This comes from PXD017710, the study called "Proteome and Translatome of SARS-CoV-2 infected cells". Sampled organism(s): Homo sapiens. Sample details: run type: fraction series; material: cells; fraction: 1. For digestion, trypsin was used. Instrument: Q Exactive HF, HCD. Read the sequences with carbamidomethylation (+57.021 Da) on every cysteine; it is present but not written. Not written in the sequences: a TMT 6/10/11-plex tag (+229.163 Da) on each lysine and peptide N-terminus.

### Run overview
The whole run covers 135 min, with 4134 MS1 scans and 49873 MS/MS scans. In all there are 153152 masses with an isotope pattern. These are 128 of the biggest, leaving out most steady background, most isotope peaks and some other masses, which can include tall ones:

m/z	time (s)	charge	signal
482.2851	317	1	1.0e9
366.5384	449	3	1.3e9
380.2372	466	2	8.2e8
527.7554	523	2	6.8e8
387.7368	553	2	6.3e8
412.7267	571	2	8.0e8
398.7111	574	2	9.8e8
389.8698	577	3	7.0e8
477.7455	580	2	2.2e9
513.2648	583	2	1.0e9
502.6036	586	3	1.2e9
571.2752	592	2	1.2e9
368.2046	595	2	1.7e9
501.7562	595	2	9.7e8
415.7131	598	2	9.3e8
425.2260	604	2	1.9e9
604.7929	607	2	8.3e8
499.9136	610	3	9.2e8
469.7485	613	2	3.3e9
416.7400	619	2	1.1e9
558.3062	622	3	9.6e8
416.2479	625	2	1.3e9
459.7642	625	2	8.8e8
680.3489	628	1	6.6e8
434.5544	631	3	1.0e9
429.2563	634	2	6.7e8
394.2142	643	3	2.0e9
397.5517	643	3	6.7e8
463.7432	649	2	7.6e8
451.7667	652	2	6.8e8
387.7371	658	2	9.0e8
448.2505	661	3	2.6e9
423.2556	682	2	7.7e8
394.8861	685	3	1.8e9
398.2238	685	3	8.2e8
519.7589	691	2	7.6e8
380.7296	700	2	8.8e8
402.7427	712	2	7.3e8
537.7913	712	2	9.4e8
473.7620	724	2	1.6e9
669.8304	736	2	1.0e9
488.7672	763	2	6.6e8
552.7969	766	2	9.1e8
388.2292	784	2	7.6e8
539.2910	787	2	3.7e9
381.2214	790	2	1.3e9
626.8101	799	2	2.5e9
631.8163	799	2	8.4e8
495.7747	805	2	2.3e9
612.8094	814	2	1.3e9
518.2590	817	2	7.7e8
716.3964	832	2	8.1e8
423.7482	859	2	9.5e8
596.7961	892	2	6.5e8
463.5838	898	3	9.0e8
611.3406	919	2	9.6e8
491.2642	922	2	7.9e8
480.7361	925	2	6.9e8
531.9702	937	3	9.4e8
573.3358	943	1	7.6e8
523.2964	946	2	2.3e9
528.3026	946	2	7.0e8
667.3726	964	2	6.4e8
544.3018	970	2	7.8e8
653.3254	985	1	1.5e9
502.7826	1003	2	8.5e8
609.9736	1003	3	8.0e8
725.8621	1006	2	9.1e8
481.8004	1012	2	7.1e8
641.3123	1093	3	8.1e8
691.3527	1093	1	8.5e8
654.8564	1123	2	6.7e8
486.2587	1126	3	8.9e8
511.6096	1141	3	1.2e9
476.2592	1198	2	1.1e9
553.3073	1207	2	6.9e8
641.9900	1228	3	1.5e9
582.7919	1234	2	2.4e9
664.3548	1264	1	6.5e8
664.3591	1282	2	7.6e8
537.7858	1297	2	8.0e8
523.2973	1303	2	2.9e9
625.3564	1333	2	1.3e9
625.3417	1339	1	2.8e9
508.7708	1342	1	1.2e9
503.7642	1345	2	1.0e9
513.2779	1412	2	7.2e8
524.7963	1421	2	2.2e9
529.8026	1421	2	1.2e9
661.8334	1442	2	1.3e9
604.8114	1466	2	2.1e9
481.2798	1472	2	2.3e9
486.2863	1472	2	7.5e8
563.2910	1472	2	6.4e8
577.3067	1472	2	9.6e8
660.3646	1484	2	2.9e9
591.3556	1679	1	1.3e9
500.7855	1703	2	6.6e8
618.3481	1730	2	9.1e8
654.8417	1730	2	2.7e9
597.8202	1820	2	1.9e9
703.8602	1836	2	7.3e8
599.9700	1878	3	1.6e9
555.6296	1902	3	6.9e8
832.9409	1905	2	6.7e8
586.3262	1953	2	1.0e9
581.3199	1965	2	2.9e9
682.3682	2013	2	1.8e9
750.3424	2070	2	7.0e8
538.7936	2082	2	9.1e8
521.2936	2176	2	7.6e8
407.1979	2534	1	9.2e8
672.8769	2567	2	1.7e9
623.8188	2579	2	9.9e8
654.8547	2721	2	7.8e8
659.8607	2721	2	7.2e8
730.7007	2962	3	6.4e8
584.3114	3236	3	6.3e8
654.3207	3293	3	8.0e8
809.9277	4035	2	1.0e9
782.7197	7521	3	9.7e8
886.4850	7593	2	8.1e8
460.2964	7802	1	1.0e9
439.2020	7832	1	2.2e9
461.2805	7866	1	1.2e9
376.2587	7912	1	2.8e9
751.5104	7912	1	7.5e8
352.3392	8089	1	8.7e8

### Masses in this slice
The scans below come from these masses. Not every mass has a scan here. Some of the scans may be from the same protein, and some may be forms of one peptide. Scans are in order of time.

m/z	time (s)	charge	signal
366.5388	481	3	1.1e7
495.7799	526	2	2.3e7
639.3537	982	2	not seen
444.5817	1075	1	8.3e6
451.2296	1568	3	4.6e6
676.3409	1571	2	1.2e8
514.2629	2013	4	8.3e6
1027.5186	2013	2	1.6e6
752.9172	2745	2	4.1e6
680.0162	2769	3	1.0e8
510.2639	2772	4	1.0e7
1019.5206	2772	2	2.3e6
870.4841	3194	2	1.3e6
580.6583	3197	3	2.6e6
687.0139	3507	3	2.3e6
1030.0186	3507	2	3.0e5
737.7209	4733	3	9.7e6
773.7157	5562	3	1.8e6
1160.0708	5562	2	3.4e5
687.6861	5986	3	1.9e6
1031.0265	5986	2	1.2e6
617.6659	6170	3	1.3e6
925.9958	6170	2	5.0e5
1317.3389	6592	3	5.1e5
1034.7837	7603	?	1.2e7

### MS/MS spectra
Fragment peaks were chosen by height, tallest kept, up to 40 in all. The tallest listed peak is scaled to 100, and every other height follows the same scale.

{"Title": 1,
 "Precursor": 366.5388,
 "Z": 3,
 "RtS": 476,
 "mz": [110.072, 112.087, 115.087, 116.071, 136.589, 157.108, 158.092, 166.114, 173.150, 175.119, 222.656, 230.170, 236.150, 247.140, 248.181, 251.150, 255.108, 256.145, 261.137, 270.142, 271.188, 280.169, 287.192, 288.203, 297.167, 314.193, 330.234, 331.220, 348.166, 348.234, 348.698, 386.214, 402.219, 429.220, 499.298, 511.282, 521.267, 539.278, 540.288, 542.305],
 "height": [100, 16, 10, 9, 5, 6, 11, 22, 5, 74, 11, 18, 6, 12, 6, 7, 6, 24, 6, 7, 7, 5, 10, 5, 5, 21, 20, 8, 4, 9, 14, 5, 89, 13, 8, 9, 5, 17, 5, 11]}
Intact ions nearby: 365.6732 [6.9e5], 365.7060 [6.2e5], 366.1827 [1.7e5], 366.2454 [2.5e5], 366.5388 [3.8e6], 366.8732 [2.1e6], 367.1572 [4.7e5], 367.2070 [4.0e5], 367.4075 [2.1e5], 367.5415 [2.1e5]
Assigned peaks: y1 = 175.119 | y2 = 331.220 | y2^2 = 166.114 | y4^2 = 280.169 | y5^2 = 348.698 | b1 = 287.192 | b2 = 402.219 | b3 = 539.278 | b3^2 = 270.142 | y1-H2O = 157.108 | y1-NH3 = 158.092 | y2-NH3 = 314.193 | y3-NH3 = 429.220 | y4-NH3 = 542.305 | b3-H2O = 521.267 | b3-H2O^2 = 261.137 | a3 = 511.282 | internal HL = 251.150 | immonium H = 110.072 | immonium R-NH3 = 112.087 | cleaved tag = 230.170
Candidate: GDHLDRR
Posterior probability: 0.99

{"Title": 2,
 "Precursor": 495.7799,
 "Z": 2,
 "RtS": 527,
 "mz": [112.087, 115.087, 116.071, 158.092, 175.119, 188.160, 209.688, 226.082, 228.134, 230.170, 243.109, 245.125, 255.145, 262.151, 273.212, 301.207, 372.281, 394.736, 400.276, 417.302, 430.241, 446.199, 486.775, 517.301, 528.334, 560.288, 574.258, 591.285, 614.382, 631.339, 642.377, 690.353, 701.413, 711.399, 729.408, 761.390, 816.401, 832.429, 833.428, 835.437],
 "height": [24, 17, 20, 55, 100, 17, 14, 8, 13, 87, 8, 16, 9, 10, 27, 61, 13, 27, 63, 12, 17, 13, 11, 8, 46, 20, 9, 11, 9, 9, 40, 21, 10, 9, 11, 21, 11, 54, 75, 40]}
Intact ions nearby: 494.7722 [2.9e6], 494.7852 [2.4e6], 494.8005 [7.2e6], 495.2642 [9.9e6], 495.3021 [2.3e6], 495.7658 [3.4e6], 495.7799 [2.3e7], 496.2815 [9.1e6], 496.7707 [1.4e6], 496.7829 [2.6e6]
Assigned peaks: y1 = 175.119 | y2 = 262.151 | y5 = 591.285 | y6 = 690.353 | b1 = 301.207 | b2 = 400.276 | b3 = 528.334 | b4 = 642.377 | b5 = 729.408 | y1-NH3 = 158.092 | y2-NH3 = 245.125 | y4-NH3 = 446.199 | y5-NH3 = 574.258 | b5-H2O = 711.399 | a1 = 273.212 | a2 = 372.281 | a4 = 614.382 | a5 = 701.413 | p-H2O^2 = 486.775 | internal VQ = 228.134 | internal QN = 243.109 | immonium R-NH3 = 112.087 | cleaved tag = 230.170
Candidate: AVQNSSR
Posterior probability: 0.99

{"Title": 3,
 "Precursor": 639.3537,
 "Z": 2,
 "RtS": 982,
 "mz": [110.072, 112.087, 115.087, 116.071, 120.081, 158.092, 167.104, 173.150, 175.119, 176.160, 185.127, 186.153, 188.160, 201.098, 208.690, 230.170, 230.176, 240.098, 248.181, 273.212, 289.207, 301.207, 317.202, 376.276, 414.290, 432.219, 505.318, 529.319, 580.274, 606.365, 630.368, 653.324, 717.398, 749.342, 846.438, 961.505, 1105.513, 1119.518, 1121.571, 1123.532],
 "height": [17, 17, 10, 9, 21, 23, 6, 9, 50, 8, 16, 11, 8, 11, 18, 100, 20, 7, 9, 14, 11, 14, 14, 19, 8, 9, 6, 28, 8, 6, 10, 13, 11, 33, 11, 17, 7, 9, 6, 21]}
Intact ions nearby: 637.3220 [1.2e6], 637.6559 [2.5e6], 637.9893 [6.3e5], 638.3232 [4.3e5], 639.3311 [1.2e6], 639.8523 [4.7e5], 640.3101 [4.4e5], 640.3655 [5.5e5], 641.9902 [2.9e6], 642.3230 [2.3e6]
Assigned peaks: y1 = 376.276 | y2 = 505.318 | y3 = 606.365 | y6 = 961.505 | b1 = 317.202 | y4-H2O = 717.398 | y5-H2O = 846.438 | a1 = 289.207 | cleaved tag = 230.170
Candidate: SPEETEK
Posterior probability: 0.90

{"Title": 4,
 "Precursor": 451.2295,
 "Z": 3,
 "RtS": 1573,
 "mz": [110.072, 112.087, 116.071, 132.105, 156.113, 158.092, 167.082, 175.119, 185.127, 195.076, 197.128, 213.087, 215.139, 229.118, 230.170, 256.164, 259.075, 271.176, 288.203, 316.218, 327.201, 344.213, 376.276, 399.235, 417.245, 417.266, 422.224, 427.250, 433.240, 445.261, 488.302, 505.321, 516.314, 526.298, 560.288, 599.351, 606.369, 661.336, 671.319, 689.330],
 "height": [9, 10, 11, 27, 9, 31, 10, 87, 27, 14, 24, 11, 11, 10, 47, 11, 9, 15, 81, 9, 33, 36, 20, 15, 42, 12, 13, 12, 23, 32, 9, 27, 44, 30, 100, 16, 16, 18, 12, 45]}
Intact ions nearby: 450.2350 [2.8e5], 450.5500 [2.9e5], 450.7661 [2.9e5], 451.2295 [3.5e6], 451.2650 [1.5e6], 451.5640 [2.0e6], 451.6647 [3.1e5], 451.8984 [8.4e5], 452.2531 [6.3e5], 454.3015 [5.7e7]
Assigned peaks: y1 = 175.119 | y2 = 288.203 | y3 = 417.245 | y4 = 516.314 | b1 = 344.213 | b2 = 445.261 | b3 = 560.288 | b4 = 689.330 | y1-NH3 = 158.092 | y2-NH3 = 271.176 | y3-H2O = 399.235 | y5-CH4SO = 599.351 | b2-H2O = 427.250 | b4-H2O = 671.319 | a1 = 316.218 | a2 = 417.266 | a4 = 661.336 | internal VE = 229.118 | immonium R-NH3 = 112.087 | cleaved tag = 230.170
Candidate: NTDEM[+15.9949]VELR
Posterior probability: 0.99

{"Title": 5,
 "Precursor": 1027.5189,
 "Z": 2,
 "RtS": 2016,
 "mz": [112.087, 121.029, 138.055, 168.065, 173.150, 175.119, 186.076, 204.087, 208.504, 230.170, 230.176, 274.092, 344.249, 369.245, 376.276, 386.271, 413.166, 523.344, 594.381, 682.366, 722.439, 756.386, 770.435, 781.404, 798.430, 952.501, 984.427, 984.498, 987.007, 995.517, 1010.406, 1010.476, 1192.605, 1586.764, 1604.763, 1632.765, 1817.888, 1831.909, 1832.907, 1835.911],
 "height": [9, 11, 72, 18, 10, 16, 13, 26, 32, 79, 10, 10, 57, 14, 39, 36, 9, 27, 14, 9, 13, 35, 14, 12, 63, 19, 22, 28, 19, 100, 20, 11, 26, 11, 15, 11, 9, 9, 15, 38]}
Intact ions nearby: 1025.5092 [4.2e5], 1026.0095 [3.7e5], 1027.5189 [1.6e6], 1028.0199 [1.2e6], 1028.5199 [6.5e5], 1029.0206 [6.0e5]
Assigned peaks: y1 = 376.276 | y2 = 523.344 | y3 = 594.381 | y4 = 722.439 | b1 = 386.271 | b5 = 798.430 | y8-CH4SO = 1192.605 | y12-CH4SO = 1604.763 | b5-NH3 = 781.404 | a5 = 770.435 | p-CH4SO^2 = 995.517 | internal PAED = 413.166 | immonium R-NH3 = 112.087 | cleaved tag = 230.170
Candidate: RPAEDM[+15.9949]EEEQAFK
Posterior probability: 0.99

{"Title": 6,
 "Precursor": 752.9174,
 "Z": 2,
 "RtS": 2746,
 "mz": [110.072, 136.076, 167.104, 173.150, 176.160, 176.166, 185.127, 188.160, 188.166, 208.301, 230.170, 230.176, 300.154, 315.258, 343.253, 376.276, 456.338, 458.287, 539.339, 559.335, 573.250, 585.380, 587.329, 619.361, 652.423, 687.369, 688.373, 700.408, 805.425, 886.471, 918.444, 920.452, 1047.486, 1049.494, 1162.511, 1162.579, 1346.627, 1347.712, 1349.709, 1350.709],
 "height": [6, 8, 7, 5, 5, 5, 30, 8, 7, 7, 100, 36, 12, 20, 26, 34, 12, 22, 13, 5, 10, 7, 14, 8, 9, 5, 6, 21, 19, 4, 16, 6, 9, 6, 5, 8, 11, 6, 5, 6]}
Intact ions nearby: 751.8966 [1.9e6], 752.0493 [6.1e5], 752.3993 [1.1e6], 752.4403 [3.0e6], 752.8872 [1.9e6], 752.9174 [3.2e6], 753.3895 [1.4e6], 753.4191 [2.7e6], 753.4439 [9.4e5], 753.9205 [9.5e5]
Assigned peaks: y1 = 376.276 | y3 = 619.361 | y5 = 805.425 | y6 = 920.452 | y7 = 1049.494 | y8 = 1162.579 | b1 = 343.253 | b2 = 456.338 | b3 = 585.380 | b4 = 700.408 | b6 = 886.471 | a1 = 315.258 | cleaved tag = 230.170
Candidate: IIEN[+0.9840]GENEK
Posterior probability: 0.99

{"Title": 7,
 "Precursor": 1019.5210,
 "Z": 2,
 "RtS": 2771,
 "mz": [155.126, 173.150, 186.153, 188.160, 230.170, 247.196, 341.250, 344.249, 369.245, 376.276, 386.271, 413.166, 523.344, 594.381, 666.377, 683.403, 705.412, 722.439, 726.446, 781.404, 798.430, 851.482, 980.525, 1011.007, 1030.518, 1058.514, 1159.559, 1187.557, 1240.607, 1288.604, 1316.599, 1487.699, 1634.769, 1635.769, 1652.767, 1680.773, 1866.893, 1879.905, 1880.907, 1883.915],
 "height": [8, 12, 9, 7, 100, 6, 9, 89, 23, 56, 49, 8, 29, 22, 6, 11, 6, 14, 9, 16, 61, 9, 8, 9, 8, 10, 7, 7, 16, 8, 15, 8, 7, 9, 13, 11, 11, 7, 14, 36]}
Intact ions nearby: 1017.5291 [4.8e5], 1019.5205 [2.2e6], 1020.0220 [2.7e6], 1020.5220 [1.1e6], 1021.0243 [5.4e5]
Compared with scan 5, the neutral mass is about 16.00 Da lighter. Shared peaks include that scan's b1, b5, y1, y2, y3 and y4.
Assigned peaks: y1 = 376.276 | y2 = 523.344 | y3 = 594.381 | y4 = 722.439 | y5 = 851.482 | y6 = 980.525 | y8 = 1240.607 | y12 = 1652.767 | b1 = 386.271 | b4 = 683.403 | b5 = 798.430 | b7 = 1058.514 | b8 = 1187.557 | b9 = 1316.599 | y4-NH3 = 705.412 | y12-H2O = 1634.769 | b4-NH3 = 666.377 | b5-NH3 = 781.404 | a7 = 1030.518 | a8 = 1159.559 | a9 = 1288.604 | p-NH3^2 = 1011.007 | internal PAED = 413.166 | cleaved tag = 230.170 | y12-H2O M+1 = 1635.769
Candidate: RPAEDMEEEQAFK
Posterior probability: 0.99

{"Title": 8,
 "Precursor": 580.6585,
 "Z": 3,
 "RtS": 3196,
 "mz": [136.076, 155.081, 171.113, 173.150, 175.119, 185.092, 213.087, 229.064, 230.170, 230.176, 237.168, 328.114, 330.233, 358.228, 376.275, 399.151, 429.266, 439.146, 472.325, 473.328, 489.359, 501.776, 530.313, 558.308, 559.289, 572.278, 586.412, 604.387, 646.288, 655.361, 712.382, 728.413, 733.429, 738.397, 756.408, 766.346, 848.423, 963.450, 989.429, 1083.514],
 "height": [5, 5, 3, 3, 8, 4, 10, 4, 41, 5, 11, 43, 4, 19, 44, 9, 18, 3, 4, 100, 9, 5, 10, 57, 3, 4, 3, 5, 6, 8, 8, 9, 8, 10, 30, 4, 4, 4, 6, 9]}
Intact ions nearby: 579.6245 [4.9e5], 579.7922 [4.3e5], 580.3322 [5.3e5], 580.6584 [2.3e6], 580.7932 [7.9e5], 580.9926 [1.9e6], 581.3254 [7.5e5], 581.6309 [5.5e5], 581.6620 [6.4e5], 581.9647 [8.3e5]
Assigned peaks: y1 = 376.275 | y2 = 473.328 | y2^2 = 237.168 | y3 = 586.412 | b1 = 358.228 | b2 = 429.266 | b3 = 558.308 | b4 = 655.361 | b5 = 756.408 | b8 = 1083.514 | b5-H2O = 738.397 | a1 = 330.233 | a3 = 530.313 | a5 = 728.413 | internal PD-CO = 185.092 | internal PD = 213.087 | internal PDD = 328.114 | internal PDDA = 399.151 | cleaved tag = 230.170
Candidate: QAEPTPDDALPK
Posterior probability: 0.99

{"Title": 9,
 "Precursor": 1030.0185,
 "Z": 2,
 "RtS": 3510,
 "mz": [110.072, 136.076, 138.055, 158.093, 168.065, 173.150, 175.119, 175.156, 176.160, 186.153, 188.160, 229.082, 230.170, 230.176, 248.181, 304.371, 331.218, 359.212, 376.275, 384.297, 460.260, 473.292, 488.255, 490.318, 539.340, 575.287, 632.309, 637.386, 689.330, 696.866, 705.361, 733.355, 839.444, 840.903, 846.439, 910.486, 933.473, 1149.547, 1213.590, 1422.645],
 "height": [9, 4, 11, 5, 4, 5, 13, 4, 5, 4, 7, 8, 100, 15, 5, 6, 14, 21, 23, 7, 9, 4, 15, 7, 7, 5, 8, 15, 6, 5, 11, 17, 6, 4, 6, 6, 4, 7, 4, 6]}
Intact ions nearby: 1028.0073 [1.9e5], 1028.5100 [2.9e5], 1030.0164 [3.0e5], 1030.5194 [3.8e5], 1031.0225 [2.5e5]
Assigned peaks: y1 = 376.275 | y2 = 490.318 | y3 = 637.386 | y5 = 839.444 | y6 = 910.486 | y9 = 1213.590 | b1 = 359.212 | b2 = 488.255 | b3 = 575.287 | b4 = 632.309 | b5 = 733.355 | b6 = 846.439 | b7 = 933.473 | b9 = 1149.547 | b12 = 1422.645 | y2-NH3 = 473.292 | y11-H2O^2 = 705.361 | a1 = 331.218 | a2 = 460.260 | cleaved tag = 230.170
Candidate: EESGTLSSEASDFNK
Posterior probability: 0.99

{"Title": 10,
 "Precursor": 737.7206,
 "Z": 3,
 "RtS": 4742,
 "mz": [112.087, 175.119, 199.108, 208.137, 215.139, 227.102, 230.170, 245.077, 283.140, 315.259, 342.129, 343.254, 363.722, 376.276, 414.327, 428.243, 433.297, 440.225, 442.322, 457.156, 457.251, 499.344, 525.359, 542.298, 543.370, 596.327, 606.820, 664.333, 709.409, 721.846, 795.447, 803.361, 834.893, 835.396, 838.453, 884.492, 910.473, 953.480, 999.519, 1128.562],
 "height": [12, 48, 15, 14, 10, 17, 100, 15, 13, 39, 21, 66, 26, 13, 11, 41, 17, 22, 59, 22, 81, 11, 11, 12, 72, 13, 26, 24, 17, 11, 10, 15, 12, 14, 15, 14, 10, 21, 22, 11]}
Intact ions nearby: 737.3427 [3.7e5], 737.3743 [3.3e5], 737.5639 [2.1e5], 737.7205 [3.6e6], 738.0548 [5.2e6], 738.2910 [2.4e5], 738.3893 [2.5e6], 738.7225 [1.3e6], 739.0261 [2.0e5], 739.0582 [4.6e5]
Assigned peaks: y1 = 175.119 | y4 = 457.251 | y6^2 = 363.722 | y7^2 = 428.243 | y9^2 = 542.298 | y10^2 = 606.820 | y11^2 = 664.333 | y12^2 = 721.846 | y14^2 = 834.893 | b1 = 343.254 | b2 = 442.322 | b3 = 543.370 | b6 = 884.492 | b7 = 999.519 | b8 = 1128.562 | y4-NH3 = 440.225 | y5-NH3 = 596.327 | y6-NH3 = 709.409 | y7-NH3 = 838.453 | y8-NH3 = 953.480 | b3-H2O = 525.359 | a1 = 315.259 | a2 = 414.327 | internal TP = 199.108 | internal PE = 227.102 | internal ED = 245.077 | internal PGQ = 283.140 | internal PED = 342.129 | internal PEDD = 457.156 | immonium R-NH3 = 112.087 | cleaved tag = 230.170 | y14^2 M+1 = 835.396
Candidate: LVTPEDDELDELRPGQR
Posterior probability: 0.99

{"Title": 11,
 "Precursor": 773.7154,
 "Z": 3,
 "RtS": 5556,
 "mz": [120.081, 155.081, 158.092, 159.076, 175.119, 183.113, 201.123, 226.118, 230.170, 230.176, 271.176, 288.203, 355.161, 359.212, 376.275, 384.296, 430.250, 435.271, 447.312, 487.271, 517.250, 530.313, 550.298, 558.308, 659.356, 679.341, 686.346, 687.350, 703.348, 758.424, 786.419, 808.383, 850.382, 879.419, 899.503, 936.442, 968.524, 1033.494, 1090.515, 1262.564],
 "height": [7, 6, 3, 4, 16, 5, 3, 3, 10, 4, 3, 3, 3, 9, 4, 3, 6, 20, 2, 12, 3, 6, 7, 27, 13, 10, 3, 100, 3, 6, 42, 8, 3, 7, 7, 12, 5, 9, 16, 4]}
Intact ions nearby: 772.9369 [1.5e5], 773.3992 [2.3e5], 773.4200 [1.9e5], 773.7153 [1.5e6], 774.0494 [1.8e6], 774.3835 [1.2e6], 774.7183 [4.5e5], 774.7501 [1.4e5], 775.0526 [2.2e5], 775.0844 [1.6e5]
Assigned peaks: y1 = 175.119 | y2 = 288.203 | y3 = 435.271 | y4 = 550.298 | y5 = 679.341 | y6 = 808.383 | y7 = 879.419 | y8 = 936.442 | y9 = 1033.494 | y9^2 = 517.250 | y10 = 1090.515 | y12 = 1262.564 | b1 = 359.212 | b2 = 430.250 | b3 = 487.271 | b4 = 558.308 | b5 = 687.350 | b6 = 786.419 | b7 = 899.503 | y1-NH3 = 158.092 | y2-NH3 = 271.176 | b8-H2O = 968.524 | a4 = 530.313 | a5 = 659.356 | a6 = 758.424 | internal GP = 155.081 | internal SA = 159.076 | internal LS-H2O = 183.113 | internal LS = 201.123 | internal PGA = 226.118 | internal PGAE = 355.161 | immonium F = 120.081 | cleaved tag = 230.170
Candidate: EAGAEVLSAGDGPGAEEDFLR
Posterior probability: 0.99

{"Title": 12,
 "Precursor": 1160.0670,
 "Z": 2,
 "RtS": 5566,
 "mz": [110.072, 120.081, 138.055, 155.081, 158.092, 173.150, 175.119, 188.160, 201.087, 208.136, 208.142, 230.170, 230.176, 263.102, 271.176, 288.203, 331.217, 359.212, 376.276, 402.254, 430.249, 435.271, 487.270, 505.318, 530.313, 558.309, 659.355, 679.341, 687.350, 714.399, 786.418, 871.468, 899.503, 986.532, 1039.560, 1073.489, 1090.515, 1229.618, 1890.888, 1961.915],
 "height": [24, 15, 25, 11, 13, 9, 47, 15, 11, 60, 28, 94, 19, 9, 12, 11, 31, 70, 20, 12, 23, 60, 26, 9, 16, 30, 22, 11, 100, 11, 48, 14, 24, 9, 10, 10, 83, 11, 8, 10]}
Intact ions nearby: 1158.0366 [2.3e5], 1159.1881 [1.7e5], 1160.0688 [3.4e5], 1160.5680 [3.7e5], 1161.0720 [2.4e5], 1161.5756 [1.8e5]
The same neutral mass as scan 11, at another charge and at about the same time. Shared peaks include scan 11's b5, b6, b7, y1, y2, y3, y5 and y10.
Assigned peaks: y1 = 175.119 | y2 = 288.203 | y3 = 435.271 | y5 = 679.341 | y10 = 1090.515 | b1 = 359.212 | b2 = 430.249 | b3 = 487.270 | b4 = 558.309 | b5 = 687.350 | b6 = 786.418 | b7 = 899.503 | b8 = 986.532 | b11 = 1229.618 | y1-NH3 = 158.092 | y2-NH3 = 271.176 | y10-NH3 = 1073.489 | b9-H2O = 1039.560 | a1 = 331.217 | a2 = 402.254 | a4 = 530.313 | a5 = 659.355 | internal GP = 155.081 | internal AE = 201.087 | internal DF = 263.102 | immonium F = 120.081 | cleaved tag = 230.170
Candidate: EAGAEVLSAGDGPGAEEDFLR
Posterior probability: 0.99

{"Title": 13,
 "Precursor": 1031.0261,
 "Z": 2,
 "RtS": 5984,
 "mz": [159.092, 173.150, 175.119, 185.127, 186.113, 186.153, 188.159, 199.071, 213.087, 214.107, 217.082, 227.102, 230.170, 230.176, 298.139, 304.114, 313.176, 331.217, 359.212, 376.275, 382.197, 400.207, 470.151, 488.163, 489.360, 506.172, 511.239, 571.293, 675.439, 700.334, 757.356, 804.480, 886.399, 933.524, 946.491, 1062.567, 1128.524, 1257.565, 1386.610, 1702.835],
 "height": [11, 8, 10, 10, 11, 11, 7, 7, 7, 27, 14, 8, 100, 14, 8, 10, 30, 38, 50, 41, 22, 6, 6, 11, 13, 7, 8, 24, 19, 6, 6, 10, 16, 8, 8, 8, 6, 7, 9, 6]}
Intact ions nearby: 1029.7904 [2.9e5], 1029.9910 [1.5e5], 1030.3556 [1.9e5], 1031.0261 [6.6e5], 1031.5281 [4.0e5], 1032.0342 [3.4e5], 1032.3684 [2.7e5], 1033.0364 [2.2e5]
Assigned peaks: y1 = 376.275 | y2 = 489.360 | y3 = 675.439 | y4 = 804.480 | y5 = 933.524 | y6 = 1062.567 | y12 = 1702.835 | b1 = 359.212 | b3 = 571.293 | b4 = 700.334 | b5 = 757.356 | b6 = 886.399 | b8 = 1128.524 | b9 = 1257.565 | b10 = 1386.610 | a1 = 331.217 | internal PD = 213.087 | immonium W = 159.092 | cleaved tag = 230.170
Candidate: EPDEGELEEEWLK
Posterior probability: 0.99

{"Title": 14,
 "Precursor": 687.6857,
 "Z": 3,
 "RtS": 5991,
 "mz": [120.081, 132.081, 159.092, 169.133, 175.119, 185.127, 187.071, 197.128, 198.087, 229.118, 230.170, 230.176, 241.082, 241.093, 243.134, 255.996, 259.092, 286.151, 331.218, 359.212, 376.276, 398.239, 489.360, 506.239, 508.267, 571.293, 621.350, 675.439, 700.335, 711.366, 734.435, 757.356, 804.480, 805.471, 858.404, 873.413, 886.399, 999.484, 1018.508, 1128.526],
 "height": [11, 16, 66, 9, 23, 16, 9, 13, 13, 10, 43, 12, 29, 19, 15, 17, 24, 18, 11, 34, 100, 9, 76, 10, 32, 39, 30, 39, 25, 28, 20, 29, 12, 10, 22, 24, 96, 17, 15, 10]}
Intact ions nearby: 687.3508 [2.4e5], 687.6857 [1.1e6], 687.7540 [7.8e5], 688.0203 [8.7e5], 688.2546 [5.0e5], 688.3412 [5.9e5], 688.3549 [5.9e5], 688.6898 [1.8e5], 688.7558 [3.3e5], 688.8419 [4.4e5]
The same neutral mass as scan 13, at another charge and at about the same time. The peaks in common include scan 13's b4, b5, b6, b8, y1, y2, y3 and y4.
Assigned peaks: y1 = 376.276 | y2 = 489.360 | y3 = 675.439 | y4 = 804.480 | b1 = 359.212 | b3 = 571.293 | b4 = 700.335 | b5 = 757.356 | b6 = 886.399 | b7 = 999.484 | b8 = 1128.526 | a1 = 331.218 | a6 = 858.404 | internal EG = 187.071 | internal EE-H2O = 241.082 | internal EL = 243.134 | internal EE = 259.092 | immonium W = 159.092 | cleaved tag = 230.170
Candidate: EPDEGELEEEWLK
Posterior probability: 0.99

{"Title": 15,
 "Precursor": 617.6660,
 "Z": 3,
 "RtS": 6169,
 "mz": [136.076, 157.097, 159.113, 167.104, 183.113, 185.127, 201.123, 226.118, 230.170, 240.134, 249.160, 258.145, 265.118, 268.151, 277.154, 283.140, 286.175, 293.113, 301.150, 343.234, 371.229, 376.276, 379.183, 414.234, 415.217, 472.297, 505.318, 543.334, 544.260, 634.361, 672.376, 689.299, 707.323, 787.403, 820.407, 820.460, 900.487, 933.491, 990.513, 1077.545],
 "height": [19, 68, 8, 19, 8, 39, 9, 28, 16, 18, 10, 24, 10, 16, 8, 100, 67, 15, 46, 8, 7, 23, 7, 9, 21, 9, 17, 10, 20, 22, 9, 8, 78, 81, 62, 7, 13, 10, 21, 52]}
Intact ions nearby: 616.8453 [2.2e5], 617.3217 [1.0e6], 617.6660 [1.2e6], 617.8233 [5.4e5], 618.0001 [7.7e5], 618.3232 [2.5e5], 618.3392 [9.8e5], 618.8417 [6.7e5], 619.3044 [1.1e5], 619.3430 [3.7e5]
Assigned peaks: y1 = 376.276 | y2 = 505.318 | y3 = 634.361 | y5 = 820.460 | b2 = 472.297 | b3 = 543.334 | b4 = 672.376 | b5 = 787.403 | b6 = 900.487 | y6-H2O = 933.491 | cleaved tag = 230.170
Candidate: ELAEDIMSVEEK
Posterior probability: 0.99

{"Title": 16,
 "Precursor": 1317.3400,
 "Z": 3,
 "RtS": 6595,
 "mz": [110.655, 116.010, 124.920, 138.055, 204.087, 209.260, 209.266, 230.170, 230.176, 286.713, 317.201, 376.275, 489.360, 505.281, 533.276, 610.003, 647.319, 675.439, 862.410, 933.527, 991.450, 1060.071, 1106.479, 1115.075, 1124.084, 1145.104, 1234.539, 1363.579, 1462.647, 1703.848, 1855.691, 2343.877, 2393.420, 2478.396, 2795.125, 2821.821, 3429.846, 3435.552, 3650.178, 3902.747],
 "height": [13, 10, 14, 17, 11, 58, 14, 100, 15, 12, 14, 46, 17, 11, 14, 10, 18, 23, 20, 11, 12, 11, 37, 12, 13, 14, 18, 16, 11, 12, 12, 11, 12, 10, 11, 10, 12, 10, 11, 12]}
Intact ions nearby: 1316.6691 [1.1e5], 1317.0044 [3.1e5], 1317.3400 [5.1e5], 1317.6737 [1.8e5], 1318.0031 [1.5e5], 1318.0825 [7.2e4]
Assigned peaks: y1 = 376.275 | y2 = 489.360 | y3 = 675.439 | y5 = 933.527 | b1 = 317.201 | b3 = 533.276 | b4 = 647.319 | b6 = 862.410 | b7 = 991.450 | b8 = 1106.479 | b9 = 1234.539 | b10 = 1363.579 | b11 = 1462.647 | b16-NH3^2 = 1115.075 | a3 = 505.281 | cleaved tag = 230.170
Candidate: SSENSQEDQEVVVVKEPDEGELEEEWLK as its M+2 isotope
Posterior probability: 0.90

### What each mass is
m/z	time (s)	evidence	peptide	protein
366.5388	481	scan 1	GDHLDRR	VAC14
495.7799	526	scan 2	AVQNSSR	MTDH
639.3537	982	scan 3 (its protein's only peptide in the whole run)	SPEETEK	BPTF (rests on one peptide)
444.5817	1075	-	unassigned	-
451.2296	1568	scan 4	NTDEM[+15.9949]VELR	HNRNPK
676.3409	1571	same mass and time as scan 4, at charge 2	NTDEM[+15.9949]VELR	HNRNPK
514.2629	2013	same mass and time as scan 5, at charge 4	RPAEDM[+15.9949]EEEQAFK	HNRNPK
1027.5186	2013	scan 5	RPAEDM[+15.9949]EEEQAFK	HNRNPK
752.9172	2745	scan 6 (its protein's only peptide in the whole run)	IIEN[+0.9840]GENEK	REXO2 (rests on one peptide)
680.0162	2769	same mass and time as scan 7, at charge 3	RPAEDMEEEQAFK	HNRNPK
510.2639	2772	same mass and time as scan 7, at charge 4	RPAEDMEEEQAFK	HNRNPK
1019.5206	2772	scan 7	RPAEDMEEEQAFK	HNRNPK
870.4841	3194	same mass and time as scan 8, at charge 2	QAEPTPDDALPK	VAC14
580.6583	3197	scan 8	QAEPTPDDALPK	VAC14
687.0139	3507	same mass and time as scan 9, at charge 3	EESGTLSSEASDFNK	CCDC186
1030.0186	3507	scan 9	EESGTLSSEASDFNK	CCDC186
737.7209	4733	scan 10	LVTPEDDELDELRPGQR	VAC14
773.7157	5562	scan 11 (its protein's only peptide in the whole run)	EAGAEVLSAGDGPGAEEDFLR	FAM98C (rests on one peptide)
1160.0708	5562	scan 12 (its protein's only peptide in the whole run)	EAGAEVLSAGDGPGAEEDFLR	FAM98C (rests on one peptide)
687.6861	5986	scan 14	EPDEGELEEEWLK	ARHGAP18
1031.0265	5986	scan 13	EPDEGELEEEWLK	ARHGAP18
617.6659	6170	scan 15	ELAEDIMSVEEK	TTC19
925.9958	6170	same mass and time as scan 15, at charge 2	ELAEDIMSVEEK	TTC19
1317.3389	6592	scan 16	SSENSQEDQEVVVVKEPDEGELEEEWLK as its M+2 isotope	ARHGAP18
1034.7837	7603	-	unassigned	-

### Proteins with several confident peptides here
- Scans 1, 8 and 10: 3 peptides of Protein VAC14 homolog (VAC14, Q08AM6). These scans cover residues 331-359 and 773-779 of its 782 residues.
- Scans 4, 5 and 7: 2 peptides of Heterogeneous nuclear ribonucleoprotein K (HNRNPK, P61978). These scans cover residues 22-34 and 38-46 of its 463 residues.
- Scans 13, 14 and 16: 2 peptides of Rho GTPase-activating protein 18 (ARHGAP18, Q8N392). These scans cover residues 88-115 of its 663 residues.